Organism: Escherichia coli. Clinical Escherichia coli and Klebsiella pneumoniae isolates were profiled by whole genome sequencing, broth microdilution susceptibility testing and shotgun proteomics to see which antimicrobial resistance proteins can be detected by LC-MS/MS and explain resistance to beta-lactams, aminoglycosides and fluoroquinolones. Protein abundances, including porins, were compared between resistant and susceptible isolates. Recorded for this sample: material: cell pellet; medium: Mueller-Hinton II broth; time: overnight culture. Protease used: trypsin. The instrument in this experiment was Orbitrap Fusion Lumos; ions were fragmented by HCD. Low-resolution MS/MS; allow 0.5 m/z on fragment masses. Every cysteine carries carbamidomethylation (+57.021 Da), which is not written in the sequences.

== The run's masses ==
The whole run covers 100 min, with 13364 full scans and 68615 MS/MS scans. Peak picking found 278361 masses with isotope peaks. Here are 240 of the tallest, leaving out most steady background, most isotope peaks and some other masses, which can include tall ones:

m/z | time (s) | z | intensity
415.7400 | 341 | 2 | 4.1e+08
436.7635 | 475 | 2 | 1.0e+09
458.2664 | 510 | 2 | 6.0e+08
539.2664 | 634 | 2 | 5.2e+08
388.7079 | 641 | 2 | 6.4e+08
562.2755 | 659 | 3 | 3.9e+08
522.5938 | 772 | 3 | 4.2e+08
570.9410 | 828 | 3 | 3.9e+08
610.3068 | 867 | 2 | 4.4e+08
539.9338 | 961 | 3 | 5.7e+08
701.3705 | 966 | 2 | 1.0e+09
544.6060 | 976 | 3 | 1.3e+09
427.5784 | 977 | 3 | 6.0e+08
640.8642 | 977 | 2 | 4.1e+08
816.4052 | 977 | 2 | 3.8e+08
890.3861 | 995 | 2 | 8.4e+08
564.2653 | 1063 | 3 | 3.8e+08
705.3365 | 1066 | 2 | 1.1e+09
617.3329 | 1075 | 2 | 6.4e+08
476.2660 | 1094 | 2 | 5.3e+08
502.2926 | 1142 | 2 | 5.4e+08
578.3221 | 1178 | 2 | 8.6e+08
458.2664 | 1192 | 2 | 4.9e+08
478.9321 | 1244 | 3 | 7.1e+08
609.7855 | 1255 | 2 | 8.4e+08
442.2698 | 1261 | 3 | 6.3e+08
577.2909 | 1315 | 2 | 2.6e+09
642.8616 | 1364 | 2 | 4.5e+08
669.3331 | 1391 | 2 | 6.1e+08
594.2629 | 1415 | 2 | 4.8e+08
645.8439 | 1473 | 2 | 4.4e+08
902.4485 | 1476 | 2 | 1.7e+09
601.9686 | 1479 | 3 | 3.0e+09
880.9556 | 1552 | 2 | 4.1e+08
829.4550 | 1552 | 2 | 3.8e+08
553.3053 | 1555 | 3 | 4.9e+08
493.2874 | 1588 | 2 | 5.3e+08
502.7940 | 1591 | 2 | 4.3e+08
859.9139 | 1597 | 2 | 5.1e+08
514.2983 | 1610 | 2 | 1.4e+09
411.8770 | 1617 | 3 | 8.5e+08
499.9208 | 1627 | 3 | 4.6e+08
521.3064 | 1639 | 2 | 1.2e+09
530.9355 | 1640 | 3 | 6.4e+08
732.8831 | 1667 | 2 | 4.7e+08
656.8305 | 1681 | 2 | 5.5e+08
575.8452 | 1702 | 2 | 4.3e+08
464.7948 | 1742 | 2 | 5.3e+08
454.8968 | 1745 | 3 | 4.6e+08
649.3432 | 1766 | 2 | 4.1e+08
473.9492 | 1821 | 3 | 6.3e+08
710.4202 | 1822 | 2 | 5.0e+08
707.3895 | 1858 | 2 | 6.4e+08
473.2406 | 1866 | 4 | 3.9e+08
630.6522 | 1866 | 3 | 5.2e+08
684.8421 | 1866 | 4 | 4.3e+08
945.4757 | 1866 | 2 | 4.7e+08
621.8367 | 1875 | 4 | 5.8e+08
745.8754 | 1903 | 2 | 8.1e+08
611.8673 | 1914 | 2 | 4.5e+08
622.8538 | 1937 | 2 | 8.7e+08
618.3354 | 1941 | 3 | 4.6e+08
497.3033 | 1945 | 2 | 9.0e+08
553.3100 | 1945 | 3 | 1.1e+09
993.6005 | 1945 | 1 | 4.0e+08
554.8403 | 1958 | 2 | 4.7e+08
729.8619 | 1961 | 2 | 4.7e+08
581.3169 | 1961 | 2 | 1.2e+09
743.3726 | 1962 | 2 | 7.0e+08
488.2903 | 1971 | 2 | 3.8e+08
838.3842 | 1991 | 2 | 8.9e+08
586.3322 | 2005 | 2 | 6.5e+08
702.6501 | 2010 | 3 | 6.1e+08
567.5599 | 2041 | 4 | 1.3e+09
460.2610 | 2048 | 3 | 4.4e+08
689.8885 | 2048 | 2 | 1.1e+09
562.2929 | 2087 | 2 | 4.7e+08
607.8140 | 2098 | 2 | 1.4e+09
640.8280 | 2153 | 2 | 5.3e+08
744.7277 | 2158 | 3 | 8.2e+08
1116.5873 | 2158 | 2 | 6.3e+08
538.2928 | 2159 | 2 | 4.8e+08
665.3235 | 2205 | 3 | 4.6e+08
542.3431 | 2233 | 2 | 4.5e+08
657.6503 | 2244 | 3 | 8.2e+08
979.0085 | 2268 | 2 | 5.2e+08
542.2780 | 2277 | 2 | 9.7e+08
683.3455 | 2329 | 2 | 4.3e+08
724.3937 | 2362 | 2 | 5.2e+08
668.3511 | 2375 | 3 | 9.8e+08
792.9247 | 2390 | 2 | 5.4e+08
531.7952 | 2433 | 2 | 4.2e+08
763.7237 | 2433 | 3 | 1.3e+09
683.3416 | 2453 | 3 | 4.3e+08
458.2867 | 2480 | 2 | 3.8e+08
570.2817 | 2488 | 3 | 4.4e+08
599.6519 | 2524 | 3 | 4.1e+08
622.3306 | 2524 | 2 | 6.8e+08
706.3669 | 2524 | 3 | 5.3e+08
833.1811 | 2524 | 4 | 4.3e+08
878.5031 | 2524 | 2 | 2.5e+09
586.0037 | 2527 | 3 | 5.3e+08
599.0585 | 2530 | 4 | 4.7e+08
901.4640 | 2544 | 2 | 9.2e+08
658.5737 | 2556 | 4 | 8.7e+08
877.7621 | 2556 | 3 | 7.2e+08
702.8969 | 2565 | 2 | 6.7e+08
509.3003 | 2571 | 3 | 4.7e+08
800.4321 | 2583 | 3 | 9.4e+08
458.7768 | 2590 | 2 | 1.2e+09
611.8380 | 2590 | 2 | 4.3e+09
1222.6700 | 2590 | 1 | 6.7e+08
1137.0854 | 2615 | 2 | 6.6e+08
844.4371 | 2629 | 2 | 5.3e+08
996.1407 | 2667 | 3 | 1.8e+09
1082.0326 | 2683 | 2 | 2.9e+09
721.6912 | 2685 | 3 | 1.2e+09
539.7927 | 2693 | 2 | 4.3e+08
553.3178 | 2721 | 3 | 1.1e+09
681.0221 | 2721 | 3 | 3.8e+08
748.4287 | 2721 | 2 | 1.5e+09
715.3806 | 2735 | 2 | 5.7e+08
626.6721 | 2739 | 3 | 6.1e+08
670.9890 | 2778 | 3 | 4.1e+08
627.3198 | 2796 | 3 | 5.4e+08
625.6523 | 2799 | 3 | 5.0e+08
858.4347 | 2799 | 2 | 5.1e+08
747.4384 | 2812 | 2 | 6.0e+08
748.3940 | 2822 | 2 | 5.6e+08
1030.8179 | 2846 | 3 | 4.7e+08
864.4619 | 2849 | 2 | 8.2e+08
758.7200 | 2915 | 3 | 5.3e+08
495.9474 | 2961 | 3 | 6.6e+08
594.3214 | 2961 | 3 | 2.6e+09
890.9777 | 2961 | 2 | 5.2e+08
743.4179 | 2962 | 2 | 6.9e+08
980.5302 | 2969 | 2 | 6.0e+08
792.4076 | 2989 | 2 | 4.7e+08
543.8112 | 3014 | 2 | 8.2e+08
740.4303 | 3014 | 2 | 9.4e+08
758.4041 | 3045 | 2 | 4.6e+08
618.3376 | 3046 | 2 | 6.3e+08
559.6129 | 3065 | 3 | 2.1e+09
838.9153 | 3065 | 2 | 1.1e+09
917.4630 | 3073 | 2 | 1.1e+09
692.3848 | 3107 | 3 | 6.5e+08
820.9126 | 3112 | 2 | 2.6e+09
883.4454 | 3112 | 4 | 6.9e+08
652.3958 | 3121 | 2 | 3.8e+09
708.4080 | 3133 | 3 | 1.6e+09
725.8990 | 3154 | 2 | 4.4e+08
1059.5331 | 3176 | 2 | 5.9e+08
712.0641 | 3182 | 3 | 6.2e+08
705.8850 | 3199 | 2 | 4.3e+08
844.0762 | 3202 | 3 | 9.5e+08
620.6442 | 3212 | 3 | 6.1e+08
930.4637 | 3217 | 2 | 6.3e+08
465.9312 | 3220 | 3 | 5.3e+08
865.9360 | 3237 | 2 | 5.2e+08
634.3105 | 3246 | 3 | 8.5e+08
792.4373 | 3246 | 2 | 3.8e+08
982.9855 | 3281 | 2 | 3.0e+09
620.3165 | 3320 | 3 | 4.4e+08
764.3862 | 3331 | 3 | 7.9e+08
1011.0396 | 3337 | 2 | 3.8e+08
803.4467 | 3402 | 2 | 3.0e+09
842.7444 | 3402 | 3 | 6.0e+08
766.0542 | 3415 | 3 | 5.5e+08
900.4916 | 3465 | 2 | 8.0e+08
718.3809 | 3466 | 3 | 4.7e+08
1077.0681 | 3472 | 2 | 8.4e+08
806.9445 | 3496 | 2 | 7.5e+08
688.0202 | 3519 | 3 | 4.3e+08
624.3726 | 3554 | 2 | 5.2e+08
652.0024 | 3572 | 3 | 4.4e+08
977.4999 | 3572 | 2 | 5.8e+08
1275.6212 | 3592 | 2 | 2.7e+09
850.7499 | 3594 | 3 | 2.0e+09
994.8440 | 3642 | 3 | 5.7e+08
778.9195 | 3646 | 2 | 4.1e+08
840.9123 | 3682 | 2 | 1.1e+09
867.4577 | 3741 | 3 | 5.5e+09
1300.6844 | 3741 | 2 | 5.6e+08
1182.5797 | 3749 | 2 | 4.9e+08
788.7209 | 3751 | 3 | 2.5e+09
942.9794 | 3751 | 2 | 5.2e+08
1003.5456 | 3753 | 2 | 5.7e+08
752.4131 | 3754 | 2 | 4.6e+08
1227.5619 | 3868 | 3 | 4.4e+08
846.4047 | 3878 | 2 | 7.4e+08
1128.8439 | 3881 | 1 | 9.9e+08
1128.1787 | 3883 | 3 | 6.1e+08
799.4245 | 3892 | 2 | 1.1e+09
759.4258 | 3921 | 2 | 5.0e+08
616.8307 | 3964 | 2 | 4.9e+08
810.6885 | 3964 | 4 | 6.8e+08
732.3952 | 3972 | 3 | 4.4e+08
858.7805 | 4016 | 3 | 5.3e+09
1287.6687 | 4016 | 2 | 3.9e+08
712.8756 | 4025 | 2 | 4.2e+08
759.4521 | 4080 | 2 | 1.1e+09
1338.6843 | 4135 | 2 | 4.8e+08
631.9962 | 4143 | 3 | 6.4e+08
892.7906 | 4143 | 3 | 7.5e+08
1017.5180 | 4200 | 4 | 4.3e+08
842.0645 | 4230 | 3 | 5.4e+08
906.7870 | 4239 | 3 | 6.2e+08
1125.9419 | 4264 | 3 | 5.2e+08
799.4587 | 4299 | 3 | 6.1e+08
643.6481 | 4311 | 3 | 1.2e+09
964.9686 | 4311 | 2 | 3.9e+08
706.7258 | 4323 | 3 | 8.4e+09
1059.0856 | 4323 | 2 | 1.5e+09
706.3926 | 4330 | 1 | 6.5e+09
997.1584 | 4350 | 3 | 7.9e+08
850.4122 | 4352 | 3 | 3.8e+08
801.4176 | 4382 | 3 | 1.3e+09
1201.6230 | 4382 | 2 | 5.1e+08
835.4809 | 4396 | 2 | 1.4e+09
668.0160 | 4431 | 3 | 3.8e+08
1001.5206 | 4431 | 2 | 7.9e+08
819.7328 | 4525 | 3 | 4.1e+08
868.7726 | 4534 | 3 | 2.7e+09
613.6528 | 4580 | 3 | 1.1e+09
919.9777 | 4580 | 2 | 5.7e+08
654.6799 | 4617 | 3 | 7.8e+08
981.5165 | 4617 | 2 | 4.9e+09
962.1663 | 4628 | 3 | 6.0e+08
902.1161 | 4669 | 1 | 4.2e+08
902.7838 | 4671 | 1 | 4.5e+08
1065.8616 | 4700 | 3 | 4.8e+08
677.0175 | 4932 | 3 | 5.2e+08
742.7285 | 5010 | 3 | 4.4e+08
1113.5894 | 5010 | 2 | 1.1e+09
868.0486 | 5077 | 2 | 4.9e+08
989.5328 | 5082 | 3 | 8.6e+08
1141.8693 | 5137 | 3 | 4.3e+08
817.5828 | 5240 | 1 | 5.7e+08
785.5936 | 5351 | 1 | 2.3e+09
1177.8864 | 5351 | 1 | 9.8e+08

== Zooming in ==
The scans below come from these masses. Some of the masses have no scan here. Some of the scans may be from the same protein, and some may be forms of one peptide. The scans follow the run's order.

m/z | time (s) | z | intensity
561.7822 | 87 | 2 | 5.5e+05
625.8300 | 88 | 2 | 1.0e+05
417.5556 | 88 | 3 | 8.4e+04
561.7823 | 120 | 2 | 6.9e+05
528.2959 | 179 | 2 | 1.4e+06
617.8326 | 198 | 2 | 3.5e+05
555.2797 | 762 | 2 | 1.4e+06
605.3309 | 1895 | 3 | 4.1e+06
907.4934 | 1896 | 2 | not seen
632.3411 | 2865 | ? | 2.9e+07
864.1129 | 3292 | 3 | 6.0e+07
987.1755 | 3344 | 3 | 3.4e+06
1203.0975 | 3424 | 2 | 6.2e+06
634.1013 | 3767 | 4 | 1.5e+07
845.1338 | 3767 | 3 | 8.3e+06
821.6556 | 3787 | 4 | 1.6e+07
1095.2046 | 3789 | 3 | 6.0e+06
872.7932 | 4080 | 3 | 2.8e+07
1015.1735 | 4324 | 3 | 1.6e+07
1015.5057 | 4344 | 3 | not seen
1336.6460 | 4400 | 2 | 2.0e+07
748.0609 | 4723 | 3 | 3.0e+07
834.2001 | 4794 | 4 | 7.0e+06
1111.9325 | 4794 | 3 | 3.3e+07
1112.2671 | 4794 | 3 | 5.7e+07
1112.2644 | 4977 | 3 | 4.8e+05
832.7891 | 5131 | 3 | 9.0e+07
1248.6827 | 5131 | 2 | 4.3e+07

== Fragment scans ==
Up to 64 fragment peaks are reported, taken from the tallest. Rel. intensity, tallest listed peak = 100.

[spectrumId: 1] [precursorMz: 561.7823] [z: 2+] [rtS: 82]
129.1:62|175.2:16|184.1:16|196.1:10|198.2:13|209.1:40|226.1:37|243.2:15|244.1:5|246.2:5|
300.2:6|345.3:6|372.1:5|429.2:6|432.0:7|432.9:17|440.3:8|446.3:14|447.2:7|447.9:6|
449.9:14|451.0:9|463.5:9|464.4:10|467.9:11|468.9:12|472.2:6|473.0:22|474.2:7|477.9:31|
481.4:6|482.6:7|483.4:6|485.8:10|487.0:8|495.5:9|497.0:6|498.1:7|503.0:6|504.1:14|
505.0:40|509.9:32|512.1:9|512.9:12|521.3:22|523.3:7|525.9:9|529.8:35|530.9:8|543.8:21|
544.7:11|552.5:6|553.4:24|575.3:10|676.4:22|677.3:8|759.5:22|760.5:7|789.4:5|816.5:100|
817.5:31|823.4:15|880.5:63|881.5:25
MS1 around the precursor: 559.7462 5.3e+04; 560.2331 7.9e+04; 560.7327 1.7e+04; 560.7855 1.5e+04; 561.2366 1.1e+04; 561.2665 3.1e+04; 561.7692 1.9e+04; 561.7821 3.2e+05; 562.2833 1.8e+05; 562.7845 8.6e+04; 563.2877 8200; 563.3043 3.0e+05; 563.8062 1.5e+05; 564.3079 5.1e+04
Peak annotations:
m/z 880.5: y8
m/z 505.0: y9^2
m/z 226.1: b2-NH3
m/z 881.5: y8 isotope
m/z 676.4: y6
m/z 175.2: y1
m/z 823.4: y7
m/z 243.2: b2
m/z 446.3: y4
m/z 575.3: y5
m/z 447.2: b4
m/z 345.3: y3
m/z 429.2: b4-H2O
m/z 300.2: b3
m/z 246.2: y2
Putative peptide: NKGM[Oxidation]TETVAR - confident

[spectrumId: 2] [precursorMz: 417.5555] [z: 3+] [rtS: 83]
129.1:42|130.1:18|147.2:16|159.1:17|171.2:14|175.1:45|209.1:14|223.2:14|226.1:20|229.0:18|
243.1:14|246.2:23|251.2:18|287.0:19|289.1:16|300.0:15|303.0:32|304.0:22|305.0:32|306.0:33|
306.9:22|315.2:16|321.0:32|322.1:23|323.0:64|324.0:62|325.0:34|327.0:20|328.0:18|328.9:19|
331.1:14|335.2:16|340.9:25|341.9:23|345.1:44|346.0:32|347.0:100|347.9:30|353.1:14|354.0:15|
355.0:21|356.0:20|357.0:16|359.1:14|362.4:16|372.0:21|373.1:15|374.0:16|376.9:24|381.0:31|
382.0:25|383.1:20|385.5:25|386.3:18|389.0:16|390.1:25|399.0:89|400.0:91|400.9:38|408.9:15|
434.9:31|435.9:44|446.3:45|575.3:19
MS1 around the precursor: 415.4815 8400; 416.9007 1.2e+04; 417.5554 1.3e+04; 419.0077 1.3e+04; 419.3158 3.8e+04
Compared with scan 1, the neutral mass is about 128.09 Da heavier. Shared peaks include that scan's y1, y2, y3 and y4.
Peak annotations:
m/z 175.1: y1
m/z 446.3: y4
m/z 345.1: y3
m/z 303.0: b8^3
m/z 246.2: y2
m/z 575.3: y5 or b5
m/z 243.1: b2
Putative peptide: KNKGM[Oxidation]TETVAR - probable

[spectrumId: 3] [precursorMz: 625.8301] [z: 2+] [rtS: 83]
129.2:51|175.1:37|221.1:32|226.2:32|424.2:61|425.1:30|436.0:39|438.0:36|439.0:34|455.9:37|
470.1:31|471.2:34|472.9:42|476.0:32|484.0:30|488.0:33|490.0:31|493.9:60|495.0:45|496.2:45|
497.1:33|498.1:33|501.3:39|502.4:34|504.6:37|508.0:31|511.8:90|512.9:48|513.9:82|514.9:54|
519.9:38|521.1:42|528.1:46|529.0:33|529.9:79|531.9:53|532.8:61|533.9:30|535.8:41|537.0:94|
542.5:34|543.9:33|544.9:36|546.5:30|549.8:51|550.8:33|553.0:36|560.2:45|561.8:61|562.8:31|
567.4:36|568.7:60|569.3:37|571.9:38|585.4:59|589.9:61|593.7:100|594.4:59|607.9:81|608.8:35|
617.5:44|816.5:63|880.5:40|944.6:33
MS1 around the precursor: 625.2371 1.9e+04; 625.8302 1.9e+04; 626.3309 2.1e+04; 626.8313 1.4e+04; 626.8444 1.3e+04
Peak annotations: none
Putative peptide: unknown

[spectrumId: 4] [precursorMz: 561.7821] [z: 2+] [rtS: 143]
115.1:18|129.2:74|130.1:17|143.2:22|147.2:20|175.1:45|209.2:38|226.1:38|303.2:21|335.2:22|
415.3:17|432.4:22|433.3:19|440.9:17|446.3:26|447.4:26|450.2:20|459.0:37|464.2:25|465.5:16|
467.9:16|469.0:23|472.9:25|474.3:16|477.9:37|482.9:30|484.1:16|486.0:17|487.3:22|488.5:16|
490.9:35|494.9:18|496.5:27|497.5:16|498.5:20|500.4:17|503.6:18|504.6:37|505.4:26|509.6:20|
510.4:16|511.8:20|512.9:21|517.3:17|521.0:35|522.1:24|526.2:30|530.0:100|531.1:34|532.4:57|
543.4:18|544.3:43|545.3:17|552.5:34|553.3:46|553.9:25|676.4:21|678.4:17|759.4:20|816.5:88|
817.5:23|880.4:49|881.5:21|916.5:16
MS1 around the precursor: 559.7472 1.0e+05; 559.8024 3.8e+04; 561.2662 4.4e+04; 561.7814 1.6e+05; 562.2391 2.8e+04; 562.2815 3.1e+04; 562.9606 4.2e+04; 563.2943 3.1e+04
Same precursor as scan 1. Recurring here: scan 1's y1, y4, y6 and y8.
Peak annotations:
m/z 880.4: y8
m/z 175.1: y1
m/z 226.1: b2-NH3
m/z 552.5: parent-H2O^2
m/z 446.3: y4
m/z 881.5: y8 isotope
m/z 676.4: y6
m/z 440.9: y8^2
Putative peptide: NKGM[Oxidation]TETVAR - confident

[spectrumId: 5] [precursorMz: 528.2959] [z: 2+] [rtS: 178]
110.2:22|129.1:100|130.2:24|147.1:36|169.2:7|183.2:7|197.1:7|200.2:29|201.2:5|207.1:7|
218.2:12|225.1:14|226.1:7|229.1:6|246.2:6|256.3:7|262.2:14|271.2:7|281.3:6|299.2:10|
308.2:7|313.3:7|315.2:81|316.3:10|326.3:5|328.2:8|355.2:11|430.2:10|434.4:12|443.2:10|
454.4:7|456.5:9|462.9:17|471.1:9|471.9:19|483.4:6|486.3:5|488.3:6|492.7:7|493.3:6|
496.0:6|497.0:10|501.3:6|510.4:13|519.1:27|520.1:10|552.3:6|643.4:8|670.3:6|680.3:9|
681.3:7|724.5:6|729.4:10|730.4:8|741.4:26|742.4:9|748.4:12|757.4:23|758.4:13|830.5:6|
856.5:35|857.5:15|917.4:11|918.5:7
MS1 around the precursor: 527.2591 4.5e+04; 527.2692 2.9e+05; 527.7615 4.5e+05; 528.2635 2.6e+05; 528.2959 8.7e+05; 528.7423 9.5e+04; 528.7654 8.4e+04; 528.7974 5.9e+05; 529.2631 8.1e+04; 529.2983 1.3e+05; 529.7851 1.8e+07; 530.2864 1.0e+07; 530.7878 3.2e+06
Peak annotations:
m/z 129.1: y1-H2O
m/z 315.2: y3
m/z 147.1: y1
m/z 856.5: y8
m/z 200.2: b2
m/z 741.4: b7
m/z 757.4: y7
m/z 857.5: y8 isotope
m/z 758.4: y7 isotope
m/z 218.2: y2
m/z 430.2: y4
m/z 299.2: b3
m/z 742.4: b7 isotope
m/z 643.4: y6
m/z 183.2: b2-NH3
m/z 271.2: a3
m/z 281.3: b3-H2O
m/z 724.5: b7-NH3
Putative peptide: AKVNNVDPAK - confident

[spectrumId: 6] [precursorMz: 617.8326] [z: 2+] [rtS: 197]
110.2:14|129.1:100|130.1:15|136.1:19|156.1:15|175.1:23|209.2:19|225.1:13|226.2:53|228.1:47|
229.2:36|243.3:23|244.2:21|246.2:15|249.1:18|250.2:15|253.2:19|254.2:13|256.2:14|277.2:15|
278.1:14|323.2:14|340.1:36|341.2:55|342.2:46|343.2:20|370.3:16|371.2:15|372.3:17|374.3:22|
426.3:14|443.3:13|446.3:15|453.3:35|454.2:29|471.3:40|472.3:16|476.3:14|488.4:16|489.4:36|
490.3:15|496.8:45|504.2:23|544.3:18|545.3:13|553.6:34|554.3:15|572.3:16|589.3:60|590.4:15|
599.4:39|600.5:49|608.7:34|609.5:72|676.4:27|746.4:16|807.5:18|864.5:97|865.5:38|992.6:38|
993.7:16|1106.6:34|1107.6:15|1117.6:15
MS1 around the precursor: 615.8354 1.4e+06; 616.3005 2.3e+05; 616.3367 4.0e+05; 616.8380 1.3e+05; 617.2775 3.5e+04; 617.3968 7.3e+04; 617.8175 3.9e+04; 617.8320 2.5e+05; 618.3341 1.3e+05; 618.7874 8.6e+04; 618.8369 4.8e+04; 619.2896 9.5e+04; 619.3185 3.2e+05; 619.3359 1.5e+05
Against scan 2, the neutral mass is about 15.99 Da lighter. Shared peaks include scan 2's b2, y1, y2 and y4.
Peak annotations:
m/z 864.5: y8
m/z 226.2: b2-NH3
m/z 228.1: y2-H2O
m/z 496.8: y9^2
m/z 992.6: y9
m/z 865.5: y8 isotope
m/z 1106.6: y10
m/z 608.7: parent-H2O^2
m/z 676.4: y6
m/z 175.1: y1
m/z 243.3: b2
m/z 807.5: y7
m/z 993.7: y9 isotope
m/z 1107.6: y10 isotope
m/z 246.2: y2
m/z 446.3: y4
m/z 225.1: b2-H2O
Putative peptide: KNKGMTETVAR - confident

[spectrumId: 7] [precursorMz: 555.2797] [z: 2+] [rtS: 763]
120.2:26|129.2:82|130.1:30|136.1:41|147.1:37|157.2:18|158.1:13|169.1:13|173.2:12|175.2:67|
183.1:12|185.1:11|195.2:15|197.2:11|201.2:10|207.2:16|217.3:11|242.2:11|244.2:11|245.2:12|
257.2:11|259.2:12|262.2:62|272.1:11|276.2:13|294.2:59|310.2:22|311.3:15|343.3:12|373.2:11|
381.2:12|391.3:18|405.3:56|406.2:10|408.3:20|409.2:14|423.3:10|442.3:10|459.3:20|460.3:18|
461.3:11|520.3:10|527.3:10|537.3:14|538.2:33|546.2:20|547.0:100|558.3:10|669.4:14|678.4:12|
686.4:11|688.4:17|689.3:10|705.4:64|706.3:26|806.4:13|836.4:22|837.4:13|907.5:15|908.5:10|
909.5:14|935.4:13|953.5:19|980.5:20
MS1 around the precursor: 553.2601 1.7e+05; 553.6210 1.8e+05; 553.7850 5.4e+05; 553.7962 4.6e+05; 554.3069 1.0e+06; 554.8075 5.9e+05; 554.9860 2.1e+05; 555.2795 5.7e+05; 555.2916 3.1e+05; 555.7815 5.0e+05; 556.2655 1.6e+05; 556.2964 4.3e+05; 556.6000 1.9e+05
Peak annotations:
m/z 129.2: a1
m/z 175.2: y1
m/z 705.4: b6
m/z 405.3: y3
m/z 706.3: b6 isotope
m/z 120.2: imm F
m/z 836.4: b7
m/z 953.5: y8
m/z 157.2: y1-H2O
m/z 688.4: b6-NH3
m/z 806.4: y7
m/z 837.4: b7 isotope
m/z 276.2: a2
m/z 935.4: b8
m/z 678.4: y6
m/z 257.2: y2-NH3
m/z 520.3: y4
m/z 406.2: y3 isotope
m/z 689.3: b6-NH3 isotope
Putative peptide: RFQASDMVR - confident

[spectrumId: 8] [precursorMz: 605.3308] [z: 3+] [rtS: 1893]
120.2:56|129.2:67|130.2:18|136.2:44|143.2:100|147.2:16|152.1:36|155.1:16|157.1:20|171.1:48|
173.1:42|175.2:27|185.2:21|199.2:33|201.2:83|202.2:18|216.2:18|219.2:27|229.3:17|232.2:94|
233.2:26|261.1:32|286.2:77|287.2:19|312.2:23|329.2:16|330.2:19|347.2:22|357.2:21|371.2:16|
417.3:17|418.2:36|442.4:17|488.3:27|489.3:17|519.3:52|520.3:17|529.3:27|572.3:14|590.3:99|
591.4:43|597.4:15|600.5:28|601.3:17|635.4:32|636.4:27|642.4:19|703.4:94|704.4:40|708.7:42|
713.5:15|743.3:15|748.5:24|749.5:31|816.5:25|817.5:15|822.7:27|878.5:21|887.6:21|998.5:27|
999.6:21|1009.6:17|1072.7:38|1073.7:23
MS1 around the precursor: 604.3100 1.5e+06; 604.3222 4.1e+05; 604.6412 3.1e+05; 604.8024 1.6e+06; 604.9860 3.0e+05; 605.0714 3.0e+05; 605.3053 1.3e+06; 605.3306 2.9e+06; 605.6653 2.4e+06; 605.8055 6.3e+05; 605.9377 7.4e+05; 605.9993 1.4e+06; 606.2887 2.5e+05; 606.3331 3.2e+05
Peak annotations:
m/z 143.2: a2
m/z 590.3: y6
m/z 232.2: y2
m/z 703.4: y7
m/z 286.2: b3
m/z 519.3: y5
m/z 171.1: b2
m/z 591.4: y6 isotope
m/z 708.7: y15^2
m/z 704.4: y7 isotope
m/z 1072.7: y11
m/z 418.2: y4
m/z 175.2: y1
m/z 998.5: b11
m/z 822.7: y17^2
m/z 816.5: y8
m/z 1073.7: y11 isotope
m/z 347.2: y3
m/z 999.6: b11 isotope
m/z 887.6: y9
m/z 157.1: y1-H2O
m/z 330.2: y3-NH3
m/z 520.3: y5 isotope
m/z 329.2: y3-H2O
m/z 371.2: a4
m/z 817.5: y8 isotope
m/z 572.3: y6-H2O
Putative peptide: GIDIAGSKGQAIIATADGR - confident

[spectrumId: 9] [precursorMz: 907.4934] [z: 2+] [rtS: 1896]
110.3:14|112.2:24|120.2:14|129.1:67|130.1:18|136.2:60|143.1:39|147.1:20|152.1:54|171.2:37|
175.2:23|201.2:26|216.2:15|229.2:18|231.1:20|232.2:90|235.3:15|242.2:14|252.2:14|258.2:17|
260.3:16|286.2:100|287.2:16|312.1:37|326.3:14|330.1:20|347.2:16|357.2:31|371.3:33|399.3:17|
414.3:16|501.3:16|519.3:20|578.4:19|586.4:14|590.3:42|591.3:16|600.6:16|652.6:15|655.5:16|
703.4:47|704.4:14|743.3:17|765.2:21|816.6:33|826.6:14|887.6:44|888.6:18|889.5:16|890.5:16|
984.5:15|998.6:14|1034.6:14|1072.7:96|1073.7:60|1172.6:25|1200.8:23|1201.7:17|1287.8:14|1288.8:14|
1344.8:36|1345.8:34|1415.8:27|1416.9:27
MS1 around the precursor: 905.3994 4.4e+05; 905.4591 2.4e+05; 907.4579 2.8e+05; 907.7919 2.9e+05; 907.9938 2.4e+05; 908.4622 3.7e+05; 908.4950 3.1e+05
Same neutral mass as scan 8, at another charge and at about the same time. Shared peaks include that scan's y2, y3, y5, y6, y7, y8, y9 and y11.
Peak annotations:
m/z 286.2: b3
m/z 1072.7: y11
m/z 232.2: y2
m/z 1073.7: y11 isotope
m/z 703.4: y7
m/z 887.6: y9
m/z 590.3: y6
m/z 143.1: a2
m/z 171.2: b2
m/z 1344.8: y14
m/z 1345.8: y14 isotope
m/z 371.3: a4
m/z 816.6: y8
m/z 1415.8: y15
m/z 1416.9: y15 isotope
m/z 1200.8: y12
m/z 175.2: y1
m/z 765.2: y16^2
m/z 519.3: y5
m/z 330.1: y3-NH3
m/z 888.6: y9 isotope
m/z 258.2: a3
m/z 399.3: b4
m/z 1201.7: y12 isotope
m/z 591.3: y6 isotope
m/z 347.2: y3
m/z 501.3: y5-H2O
m/z 704.4: y7 isotope
m/z 1287.8: y13
m/z 998.6: b11
m/z 1288.8: y13 isotope
m/z 586.4: a7
Putative peptide: GIDIAGSKGQAIIATADGR - confident

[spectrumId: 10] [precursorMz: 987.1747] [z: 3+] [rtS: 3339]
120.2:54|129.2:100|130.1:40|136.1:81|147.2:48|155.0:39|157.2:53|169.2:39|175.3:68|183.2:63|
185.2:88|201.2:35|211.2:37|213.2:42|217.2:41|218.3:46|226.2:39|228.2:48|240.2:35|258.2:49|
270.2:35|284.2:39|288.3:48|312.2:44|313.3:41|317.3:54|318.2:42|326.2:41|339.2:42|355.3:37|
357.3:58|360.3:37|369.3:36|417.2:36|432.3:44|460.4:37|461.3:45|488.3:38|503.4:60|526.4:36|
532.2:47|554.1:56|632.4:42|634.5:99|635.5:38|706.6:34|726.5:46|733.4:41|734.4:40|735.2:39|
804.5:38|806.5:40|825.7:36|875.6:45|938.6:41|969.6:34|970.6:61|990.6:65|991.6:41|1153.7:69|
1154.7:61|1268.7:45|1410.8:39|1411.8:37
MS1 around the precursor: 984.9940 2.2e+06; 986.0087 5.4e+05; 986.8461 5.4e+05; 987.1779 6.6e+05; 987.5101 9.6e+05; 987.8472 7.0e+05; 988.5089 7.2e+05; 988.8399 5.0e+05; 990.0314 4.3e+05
Peak annotations:
m/z 129.2: y1-H2O
m/z 634.5: y6
m/z 185.2: b2
m/z 136.1: imm Y
m/z 1153.7: y11
m/z 990.6: y10
m/z 1154.7: y11 isotope
m/z 503.4: y5
m/z 317.3: y3
m/z 147.2: y1
m/z 726.5: b6
m/z 218.3: y2
m/z 875.6: y9
m/z 432.3: y4
m/z 938.6: b8
m/z 991.6: y10 isotope
m/z 733.4: y7
m/z 1410.8: b12
m/z 635.5: y6 isotope
m/z 804.5: y8
m/z 1411.8: b12 isotope
m/z 526.4: b9^2
Putative peptide: LAQEKRPDLMIDGPLQYDAAVMADVAK via the M+1 peak - confident

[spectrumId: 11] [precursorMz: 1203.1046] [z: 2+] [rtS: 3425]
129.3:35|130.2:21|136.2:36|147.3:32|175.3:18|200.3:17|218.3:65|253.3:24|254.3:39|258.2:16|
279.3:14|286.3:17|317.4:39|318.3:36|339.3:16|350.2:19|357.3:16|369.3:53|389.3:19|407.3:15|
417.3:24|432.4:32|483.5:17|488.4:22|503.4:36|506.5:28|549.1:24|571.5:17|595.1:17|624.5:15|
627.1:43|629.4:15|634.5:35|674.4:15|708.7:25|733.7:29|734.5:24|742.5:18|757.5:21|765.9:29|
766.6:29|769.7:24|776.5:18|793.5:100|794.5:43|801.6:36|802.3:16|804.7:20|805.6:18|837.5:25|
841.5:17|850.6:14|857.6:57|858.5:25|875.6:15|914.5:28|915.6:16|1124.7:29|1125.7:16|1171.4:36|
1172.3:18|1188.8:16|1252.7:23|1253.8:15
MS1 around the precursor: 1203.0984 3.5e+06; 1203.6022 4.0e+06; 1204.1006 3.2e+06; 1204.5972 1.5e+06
Peak annotations:
m/z 218.3: y2
m/z 857.6: b7
m/z 369.3: b3
m/z 627.1: b11^2
m/z 254.3: b2
m/z 317.4: y3
m/z 801.6: b14^2
m/z 503.4: y5
m/z 136.2: imm Y
m/z 634.5: y6
m/z 129.3: a1
m/z 147.3: y1
m/z 432.4: y4
m/z 1124.7: b10
m/z 914.5: b8
m/z 708.7: b12^2
m/z 858.5: b7 isotope
m/z 1252.7: b11
m/z 742.5: b6
m/z 200.3: y2-H2O
m/z 1125.7: b10 isotope
m/z 915.6: b8 isotope
m/z 875.6: y9
m/z 629.4: b5
m/z 1253.8: b11 isotope
Putative peptide: RPDLM[Oxidation]IDGPLQYDAAVMADVAK - probable

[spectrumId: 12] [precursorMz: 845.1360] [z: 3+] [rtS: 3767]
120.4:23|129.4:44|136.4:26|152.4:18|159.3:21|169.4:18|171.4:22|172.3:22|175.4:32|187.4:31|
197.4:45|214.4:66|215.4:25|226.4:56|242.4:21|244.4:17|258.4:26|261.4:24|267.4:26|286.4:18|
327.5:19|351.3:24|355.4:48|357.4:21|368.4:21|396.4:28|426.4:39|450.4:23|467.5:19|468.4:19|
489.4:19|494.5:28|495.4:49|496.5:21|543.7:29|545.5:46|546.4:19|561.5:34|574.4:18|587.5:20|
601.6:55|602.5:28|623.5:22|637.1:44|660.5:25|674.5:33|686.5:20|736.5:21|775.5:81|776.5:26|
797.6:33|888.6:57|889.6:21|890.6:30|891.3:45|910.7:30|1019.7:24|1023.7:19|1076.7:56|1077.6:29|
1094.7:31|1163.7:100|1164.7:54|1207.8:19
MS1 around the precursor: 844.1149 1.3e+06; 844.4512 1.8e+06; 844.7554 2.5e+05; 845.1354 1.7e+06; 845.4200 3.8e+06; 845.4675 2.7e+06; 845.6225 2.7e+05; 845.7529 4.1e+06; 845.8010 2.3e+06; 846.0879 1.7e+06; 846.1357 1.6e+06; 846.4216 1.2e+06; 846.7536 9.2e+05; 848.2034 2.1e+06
Peak annotations:
m/z 214.4: a2
m/z 561.5: y5
m/z 797.6: y7
m/z 1094.7: y10
m/z 890.6: y16^2
m/z 910.7: y8
m/z 396.4: b4-NH3
m/z 494.5: b5-H2O
m/z 660.5: y6
m/z 261.4: y2
m/z 120.4: imm F
m/z 623.5: b6-H2O
m/z 736.5: b7-H2O
m/z 242.4: b2
m/z 1207.8: y11
m/z 1023.7: y9
Putative peptide: QIGNVELPQEAFLAILHVGKDNK - probable

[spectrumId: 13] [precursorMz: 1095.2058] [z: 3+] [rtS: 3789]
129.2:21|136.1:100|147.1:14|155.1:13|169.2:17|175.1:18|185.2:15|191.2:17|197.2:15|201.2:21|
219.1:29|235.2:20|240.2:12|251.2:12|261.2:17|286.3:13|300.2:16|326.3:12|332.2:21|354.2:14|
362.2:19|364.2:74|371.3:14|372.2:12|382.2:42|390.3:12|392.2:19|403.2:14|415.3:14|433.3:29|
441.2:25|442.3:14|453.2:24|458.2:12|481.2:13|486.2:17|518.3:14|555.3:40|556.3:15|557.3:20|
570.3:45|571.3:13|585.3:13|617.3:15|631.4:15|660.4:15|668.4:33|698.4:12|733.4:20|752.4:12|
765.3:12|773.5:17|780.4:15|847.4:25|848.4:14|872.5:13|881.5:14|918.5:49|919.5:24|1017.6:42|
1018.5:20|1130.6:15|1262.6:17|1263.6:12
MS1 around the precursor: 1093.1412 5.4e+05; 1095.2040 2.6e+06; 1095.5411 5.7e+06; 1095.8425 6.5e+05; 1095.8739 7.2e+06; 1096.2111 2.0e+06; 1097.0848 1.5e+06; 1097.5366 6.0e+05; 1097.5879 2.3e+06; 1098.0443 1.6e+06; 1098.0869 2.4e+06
Peak annotations:
m/z 136.1: imm Y
m/z 364.2: b3-H2O
m/z 918.5: y8
m/z 570.3: y5
m/z 1017.6: y9
m/z 382.2: b3
m/z 433.3: y4
m/z 219.1: b2
m/z 847.4: y7
m/z 919.5: y8 isotope
m/z 453.2: a4
m/z 129.2: y1-H2O
m/z 1018.5: y9 isotope
m/z 733.4: y6
m/z 362.2: y3
m/z 191.2: a2
m/z 1130.6: y10
m/z 780.4: b7
m/z 848.4: y7 isotope
m/z 415.3: y4-H2O
m/z 147.1: y1
m/z 354.2: a3
m/z 571.3: y5 isotope
m/z 481.2: b4
m/z 752.4: a7
Putative peptide: MSYVEGLLSSNQKDVLMEEIVANYHANTK - probable

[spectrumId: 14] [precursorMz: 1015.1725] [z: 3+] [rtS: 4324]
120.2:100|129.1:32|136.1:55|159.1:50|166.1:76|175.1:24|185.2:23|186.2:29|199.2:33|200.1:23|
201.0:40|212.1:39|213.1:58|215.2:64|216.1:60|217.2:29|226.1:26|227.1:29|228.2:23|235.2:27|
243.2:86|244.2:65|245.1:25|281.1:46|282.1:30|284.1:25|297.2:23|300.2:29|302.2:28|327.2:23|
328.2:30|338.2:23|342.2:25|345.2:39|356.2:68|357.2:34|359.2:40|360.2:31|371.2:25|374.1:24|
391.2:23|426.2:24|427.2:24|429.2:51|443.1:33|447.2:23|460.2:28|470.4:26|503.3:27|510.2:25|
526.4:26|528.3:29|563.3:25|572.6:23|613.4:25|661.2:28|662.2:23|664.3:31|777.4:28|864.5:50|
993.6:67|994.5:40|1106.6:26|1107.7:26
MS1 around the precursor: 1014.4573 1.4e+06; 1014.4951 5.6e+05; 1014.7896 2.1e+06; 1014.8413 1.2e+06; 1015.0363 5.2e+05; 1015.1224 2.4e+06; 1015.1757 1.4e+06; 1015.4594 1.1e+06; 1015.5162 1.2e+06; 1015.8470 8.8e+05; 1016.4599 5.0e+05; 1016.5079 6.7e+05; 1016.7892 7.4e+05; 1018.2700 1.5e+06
Peak annotations:
m/z 243.2: b2
m/z 993.6: y9
m/z 215.2: a2
m/z 136.1: imm Y
m/z 159.1: imm W
m/z 864.5: y8
m/z 994.5: y9 isotope
m/z 664.3: y6
m/z 186.2: b3^2
m/z 777.4: y7
m/z 470.4: b4
m/z 1106.6: y10
m/z 563.3: y5
m/z 371.2: b3
m/z 175.1: y1
m/z 374.1: y3-NH3
m/z 391.2: y3
Putative peptide: IEKVQEYVANYINADWIESLTATSER via the M+1 peak - possible; IEKVQEYVANYIN[Deamidated]ADWIESLTATSER - unlikely; IEKVQEYVAN[Deamidated]YINADWIESLTATSER - unlikely
The extra dalton could be deamidation or an isotope peak.

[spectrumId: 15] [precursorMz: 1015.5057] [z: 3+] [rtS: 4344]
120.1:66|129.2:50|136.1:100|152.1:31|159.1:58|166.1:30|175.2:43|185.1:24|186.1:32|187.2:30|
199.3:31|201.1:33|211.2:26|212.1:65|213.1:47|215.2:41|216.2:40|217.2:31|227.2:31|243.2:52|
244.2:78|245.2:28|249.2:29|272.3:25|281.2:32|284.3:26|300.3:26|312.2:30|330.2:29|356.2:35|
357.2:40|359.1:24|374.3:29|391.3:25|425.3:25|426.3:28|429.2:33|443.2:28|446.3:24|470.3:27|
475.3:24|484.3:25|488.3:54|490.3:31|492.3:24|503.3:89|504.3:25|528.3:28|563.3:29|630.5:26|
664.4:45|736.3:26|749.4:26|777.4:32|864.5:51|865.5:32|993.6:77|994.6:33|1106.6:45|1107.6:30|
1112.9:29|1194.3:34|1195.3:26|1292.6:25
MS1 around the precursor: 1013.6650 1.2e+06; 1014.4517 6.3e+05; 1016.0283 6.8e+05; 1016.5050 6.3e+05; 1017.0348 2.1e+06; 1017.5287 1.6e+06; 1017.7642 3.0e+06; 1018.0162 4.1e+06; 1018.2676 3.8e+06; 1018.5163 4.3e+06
Peak annotations:
m/z 136.1: imm Y
m/z 993.6: y9
m/z 159.1: imm W
m/z 243.2: b2
m/z 864.5: y8
m/z 664.4: y6
m/z 1106.6: y10
m/z 175.2: y1
m/z 215.2: a2
m/z 994.6: y9 isotope
m/z 865.5: y8 isotope
m/z 186.1: b3^2
m/z 777.4: y7
m/z 1107.6: y10 isotope
m/z 374.3: y3-NH3
m/z 563.3: y5
m/z 470.3: b4
m/z 391.3: y3
m/z 1292.6: y11
m/z 492.3: y4
m/z 475.3: y4-NH3
Putative peptide: IEKVQEYVANYIN[Deamidated]ADWIESLTATSER via the M+1 peak - unlikely; IEKVQEYVANYINADWIESLTATSER via the M+2 peak - unlikely; IEKVQ[Deamidated]EYVANYINADWIESLTATSER via the M+1 peak - unlikely; IEKVQEYVAN[Deamidated]YINADWIESLTATSER via the M+1 peak - unlikely
The extra dalton could be deamidation or an isotope peak.

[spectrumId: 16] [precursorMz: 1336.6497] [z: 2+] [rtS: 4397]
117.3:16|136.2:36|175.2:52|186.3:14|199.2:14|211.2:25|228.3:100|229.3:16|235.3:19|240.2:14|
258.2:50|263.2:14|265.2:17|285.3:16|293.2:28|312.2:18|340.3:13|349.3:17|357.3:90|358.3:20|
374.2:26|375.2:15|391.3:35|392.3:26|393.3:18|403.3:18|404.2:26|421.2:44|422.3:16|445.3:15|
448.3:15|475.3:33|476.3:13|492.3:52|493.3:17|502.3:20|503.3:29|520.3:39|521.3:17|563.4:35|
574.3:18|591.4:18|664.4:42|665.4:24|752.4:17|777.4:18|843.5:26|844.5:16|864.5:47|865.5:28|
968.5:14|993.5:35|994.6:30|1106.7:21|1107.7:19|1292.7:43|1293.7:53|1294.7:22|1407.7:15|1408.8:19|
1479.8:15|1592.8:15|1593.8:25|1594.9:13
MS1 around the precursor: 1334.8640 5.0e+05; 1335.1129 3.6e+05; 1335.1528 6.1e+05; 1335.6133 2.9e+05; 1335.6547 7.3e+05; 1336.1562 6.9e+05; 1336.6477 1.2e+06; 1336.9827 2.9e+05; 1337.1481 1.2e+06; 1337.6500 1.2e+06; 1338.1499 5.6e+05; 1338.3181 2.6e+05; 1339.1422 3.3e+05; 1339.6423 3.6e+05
Peak annotations:
m/z 228.3: b2
m/z 357.3: b3
m/z 175.2: y1
m/z 492.3: y4
m/z 864.5: y8
m/z 1292.7: y11
m/z 664.4: y6
m/z 520.3: b4
m/z 136.2: imm Y
m/z 563.4: y5
m/z 993.5: y9
m/z 391.3: y3
m/z 475.3: y4-NH3
m/z 503.3: b4-NH3
m/z 865.5: y8 isotope
m/z 374.2: y3-NH3
m/z 211.2: b2-NH3
m/z 665.4: y6 isotope
m/z 1106.7: y10
m/z 358.3: b3 isotope
m/z 502.3: b4-H2O
m/z 1107.7: y10 isotope
m/z 591.4: a5
m/z 777.4: y7
m/z 493.3: y4 isotope
m/z 521.3: b4 isotope
m/z 1407.7: y12
m/z 1592.8: y14
m/z 340.3: b3-NH3
m/z 476.3: y4-NH3 isotope
Putative peptide: VQEYVANYINADWIESLTATSER - confident

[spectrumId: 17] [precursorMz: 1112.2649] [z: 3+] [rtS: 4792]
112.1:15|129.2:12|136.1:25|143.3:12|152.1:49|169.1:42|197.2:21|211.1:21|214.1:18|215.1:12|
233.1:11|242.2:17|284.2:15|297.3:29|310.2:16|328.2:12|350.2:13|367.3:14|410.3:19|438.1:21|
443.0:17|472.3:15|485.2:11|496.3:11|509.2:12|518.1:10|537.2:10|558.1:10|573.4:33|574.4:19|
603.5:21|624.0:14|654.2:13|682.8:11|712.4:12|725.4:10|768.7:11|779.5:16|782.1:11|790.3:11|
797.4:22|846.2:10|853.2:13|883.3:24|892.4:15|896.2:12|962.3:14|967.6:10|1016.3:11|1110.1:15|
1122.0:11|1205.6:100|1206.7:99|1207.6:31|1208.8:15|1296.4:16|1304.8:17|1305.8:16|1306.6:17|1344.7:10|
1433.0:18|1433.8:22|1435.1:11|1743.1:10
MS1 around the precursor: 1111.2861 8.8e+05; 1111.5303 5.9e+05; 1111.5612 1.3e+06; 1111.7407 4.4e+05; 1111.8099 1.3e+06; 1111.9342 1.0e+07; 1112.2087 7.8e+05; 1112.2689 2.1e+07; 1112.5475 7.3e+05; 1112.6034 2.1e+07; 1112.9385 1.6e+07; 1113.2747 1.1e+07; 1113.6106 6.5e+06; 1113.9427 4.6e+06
Peak annotations:
m/z 1205.6: y10
m/z 573.4: y5
m/z 797.4: b15^2
m/z 197.2: b2-NH3
m/z 603.5: y10^2
m/z 410.3: b4-NH3
m/z 1433.0: y13
m/z 214.1: b2
m/z 1304.8: y11
m/z 310.2: b3-H2O
m/z 1305.8: y11 isotope
m/z 328.2: b3
m/z 1016.3: b20^2
m/z 967.6: y18-H2O^2
m/z 846.2: b16^2
Putative peptide: VNNVDPAKLQ[Deamidated]ESSPLPVLGAVPWSFDLIATR - unlikely

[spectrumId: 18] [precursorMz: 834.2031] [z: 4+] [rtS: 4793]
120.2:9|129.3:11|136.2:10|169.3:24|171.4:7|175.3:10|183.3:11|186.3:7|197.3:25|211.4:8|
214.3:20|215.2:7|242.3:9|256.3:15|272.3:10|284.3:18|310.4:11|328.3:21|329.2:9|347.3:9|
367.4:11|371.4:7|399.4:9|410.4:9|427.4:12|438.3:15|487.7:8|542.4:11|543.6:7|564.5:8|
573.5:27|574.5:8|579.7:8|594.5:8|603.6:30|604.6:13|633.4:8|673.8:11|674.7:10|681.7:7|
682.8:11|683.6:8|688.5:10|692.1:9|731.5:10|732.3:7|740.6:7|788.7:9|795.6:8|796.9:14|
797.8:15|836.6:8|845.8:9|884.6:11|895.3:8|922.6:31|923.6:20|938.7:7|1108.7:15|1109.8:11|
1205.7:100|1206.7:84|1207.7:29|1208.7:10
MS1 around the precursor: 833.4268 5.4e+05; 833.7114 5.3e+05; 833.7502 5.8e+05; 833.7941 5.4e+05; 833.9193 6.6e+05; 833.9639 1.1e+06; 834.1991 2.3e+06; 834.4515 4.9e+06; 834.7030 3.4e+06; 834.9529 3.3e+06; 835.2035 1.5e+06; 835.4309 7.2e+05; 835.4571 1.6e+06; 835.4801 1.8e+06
Peak annotations:
m/z 1205.7: y10
m/z 1206.7: y10 isotope
m/z 922.6: y8
m/z 603.6: y10^2
m/z 573.5: y5
m/z 197.3: b2-NH3
m/z 328.3: b3
m/z 923.6: y8 isotope
m/z 214.3: b2
m/z 1108.7: y9
m/z 796.9: b15^2
m/z 427.4: b4
m/z 310.4: b3-H2O
m/z 1109.8: y9 isotope
m/z 542.4: b5
m/z 175.3: y1
m/z 688.5: y6
m/z 845.8: b16^2
m/z 410.4: b4-NH3
m/z 120.2: imm F
m/z 347.3: y3
m/z 692.1: b13^2
m/z 399.4: a4
m/z 895.3: b17^2
m/z 574.5: y5 isotope
m/z 836.6: b16-H2O^2
m/z 186.3: a2
m/z 740.6: b14^2
Putative peptide: VNNVDPAKLQESSPLPVLGAVPWSFDLIATR - confident

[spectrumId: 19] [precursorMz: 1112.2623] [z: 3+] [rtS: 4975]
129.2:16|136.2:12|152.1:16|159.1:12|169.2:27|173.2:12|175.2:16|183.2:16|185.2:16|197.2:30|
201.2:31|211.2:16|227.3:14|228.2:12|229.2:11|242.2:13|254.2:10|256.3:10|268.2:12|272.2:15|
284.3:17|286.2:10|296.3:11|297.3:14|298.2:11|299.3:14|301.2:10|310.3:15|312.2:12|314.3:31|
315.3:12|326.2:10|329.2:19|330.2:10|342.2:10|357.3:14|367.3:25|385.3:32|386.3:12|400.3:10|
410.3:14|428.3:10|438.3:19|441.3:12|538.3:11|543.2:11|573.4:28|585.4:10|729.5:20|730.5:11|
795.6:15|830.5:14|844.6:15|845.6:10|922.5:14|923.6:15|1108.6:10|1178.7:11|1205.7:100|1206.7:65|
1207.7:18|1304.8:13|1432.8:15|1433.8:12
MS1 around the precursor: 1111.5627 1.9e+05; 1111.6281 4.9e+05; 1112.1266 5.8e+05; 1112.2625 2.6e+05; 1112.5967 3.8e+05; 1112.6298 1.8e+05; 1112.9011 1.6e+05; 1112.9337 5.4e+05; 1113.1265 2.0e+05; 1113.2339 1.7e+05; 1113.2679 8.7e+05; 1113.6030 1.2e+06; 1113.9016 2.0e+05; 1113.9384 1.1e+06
Relative to scan 18, the neutral mass is about 0.98 Da heavier. The peaks in common include that scan's y1, y5, y8, y9 and y10.
Peak annotations:
m/z 1205.7: y10
m/z 1206.7: y10 isotope
m/z 197.2: b2-NH3
m/z 573.4: y5
m/z 329.2: b3
m/z 175.2: y1
m/z 1432.8: y13
m/z 410.3: b4-H2O
m/z 922.5: y8
m/z 1304.8: y11
m/z 312.2: b3-NH3
m/z 1433.8: y13 isotope
m/z 159.1: imm W
m/z 543.2: b5
m/z 400.3: a4
m/z 1108.6: y9
m/z 301.2: a3
m/z 428.3: b4
Putative peptide: VNN[Deamidated]VDPAKLQESSPLPVLGAVPWSFDLIATR - likely; VN[Deamidated]NVDPAKLQESSPLPVLGAVPWSFDLIATR - unlikely
Too few site-determining ions to place the modification firmly.

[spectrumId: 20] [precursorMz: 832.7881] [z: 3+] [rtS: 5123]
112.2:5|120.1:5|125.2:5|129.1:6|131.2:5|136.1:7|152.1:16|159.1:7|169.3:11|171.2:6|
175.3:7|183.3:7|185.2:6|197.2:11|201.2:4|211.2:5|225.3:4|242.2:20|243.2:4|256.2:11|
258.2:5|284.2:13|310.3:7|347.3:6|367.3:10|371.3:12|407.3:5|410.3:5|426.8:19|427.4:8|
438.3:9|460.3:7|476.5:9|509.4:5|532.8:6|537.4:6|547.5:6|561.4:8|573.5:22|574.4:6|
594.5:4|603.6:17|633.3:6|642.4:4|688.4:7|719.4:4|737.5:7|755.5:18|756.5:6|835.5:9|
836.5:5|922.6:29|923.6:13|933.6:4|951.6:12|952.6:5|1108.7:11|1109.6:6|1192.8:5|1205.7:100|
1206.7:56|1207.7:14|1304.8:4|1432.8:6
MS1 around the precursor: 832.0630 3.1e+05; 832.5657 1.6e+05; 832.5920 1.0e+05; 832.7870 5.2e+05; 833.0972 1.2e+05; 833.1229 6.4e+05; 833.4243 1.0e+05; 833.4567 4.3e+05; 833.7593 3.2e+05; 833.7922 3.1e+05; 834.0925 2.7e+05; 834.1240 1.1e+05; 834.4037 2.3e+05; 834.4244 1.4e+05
Relative to scan 18, this peptide measures about 837.44 Da lighter. Shared peaks include that scan's y1, y3, y5, y8, y9, y10 and y10^2. Shifted by that mass, divided by the ion's charge: scan 18's b16^2 to 426.8 (b8^2 here), b17^2 to 476.5 (b9^2 here).
Peak annotations:
m/z 1205.7: y10
m/z 1206.7: y10 isotope
m/z 922.6: y8
m/z 573.5: y5
m/z 242.2: b2
m/z 426.8: b8^2
m/z 755.5: b7
m/z 603.6: y10^2
m/z 951.6: b9
m/z 371.3: b3
m/z 1108.7: y9
m/z 476.5: b9^2
m/z 835.5: y7
m/z 561.4: b11^2
m/z 737.5: b7-H2O
m/z 175.3: y1
m/z 159.1: imm W
m/z 460.3: y4
m/z 1109.6: y9 isotope
m/z 756.5: b7 isotope
m/z 574.4: y5 isotope
m/z 347.3: y3
m/z 1432.8: y13
m/z 952.6: b9 isotope
m/z 836.5: y7 isotope
m/z 258.2: y2-H2O
m/z 1192.8: b12
m/z 120.1: imm F
m/z 225.3: b2-NH3
m/z 933.6: b9-H2O
m/z 1304.8: y11
m/z 642.4: b6
Putative peptide: LQESSPLPVLGAVPWSFDLIATR - confident

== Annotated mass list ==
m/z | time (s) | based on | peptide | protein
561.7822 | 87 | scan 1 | NKGM[Oxidation]TETVAR | pta
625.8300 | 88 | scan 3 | unknown | -
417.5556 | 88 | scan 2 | KNKGM[Oxidation]TETVAR | pta
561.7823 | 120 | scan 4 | NKGM[Oxidation]TETVAR | pta
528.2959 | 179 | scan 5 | AKVNNVDPAK | pta
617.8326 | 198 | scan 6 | KNKGMTETVAR | pta
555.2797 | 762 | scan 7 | RFQASDMVR | lepA
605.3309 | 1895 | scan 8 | GIDIAGSKGQAIIATADGR | nlpD
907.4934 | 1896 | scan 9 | GIDIAGSKGQAIIATADGR | nlpD
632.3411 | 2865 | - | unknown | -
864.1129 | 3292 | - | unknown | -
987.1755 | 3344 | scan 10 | LAQEKRPDLMIDGPLQYDAAVMADVAK via the M+1 peak | pta
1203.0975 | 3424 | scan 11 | RPDLM[Oxidation]IDGPLQYDAAVMADVAK | pta
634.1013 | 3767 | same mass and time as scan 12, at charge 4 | QIGNVELPQEAFLAILHVGKDNK | lepA
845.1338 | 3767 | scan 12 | QIGNVELPQEAFLAILHVGKDNK | lepA
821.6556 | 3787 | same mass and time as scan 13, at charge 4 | MSYVEGLLSSNQKDVLMEEIVANYHANTK | pta
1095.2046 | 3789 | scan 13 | MSYVEGLLSSNQKDVLMEEIVANYHANTK | pta
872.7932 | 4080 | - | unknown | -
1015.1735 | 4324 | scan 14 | IEKVQEYVANYINADWIESLTATSER via the M+1 peak (uncertain) | pta
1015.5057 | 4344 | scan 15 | IEKVQEYVANYIN[Deamidated]ADWIESLTATSER via the M+1 peak (uncertain) | pta
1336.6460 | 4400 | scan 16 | VQEYVANYINADWIESLTATSER | pta
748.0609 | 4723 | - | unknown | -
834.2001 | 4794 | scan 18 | VNNVDPAKLQESSPLPVLGAVPWSFDLIATR | pta
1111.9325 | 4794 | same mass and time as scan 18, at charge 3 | VNNVDPAKLQESSPLPVLGAVPWSFDLIATR | pta
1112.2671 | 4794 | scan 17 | VNNVDPAKLQ[Deamidated]ESSPLPVLGAVPWSFDLIATR (only a guess) | pta, if the peptide is right
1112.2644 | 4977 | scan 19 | VNN[Deamidated]VDPAKLQESSPLPVLGAVPWSFDLIATR (site uncertain) | pta
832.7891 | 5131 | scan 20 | LQESSPLPVLGAVPWSFDLIATR | pta
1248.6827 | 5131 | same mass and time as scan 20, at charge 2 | LQESSPLPVLGAVPWSFDLIATR | pta

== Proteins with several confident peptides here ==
- Scans 1, 2, 4, 5, 6, 10, 11, 13, 14, 15, 16, 18, 19 and 20: 10 peptides of Phosphate acetyltransferase (pta, P0A9M8). These scans cover residues 72-100, 199-231, 358-383, 477-487 and 611-637 of its 714 residues. Scan 17 may belong here too.
- Scans 7 and 12: 2 peptides of Elongation factor 4 (lepA, P60787). These scans cover residues 474-482 and 577-599 of its 599 residues.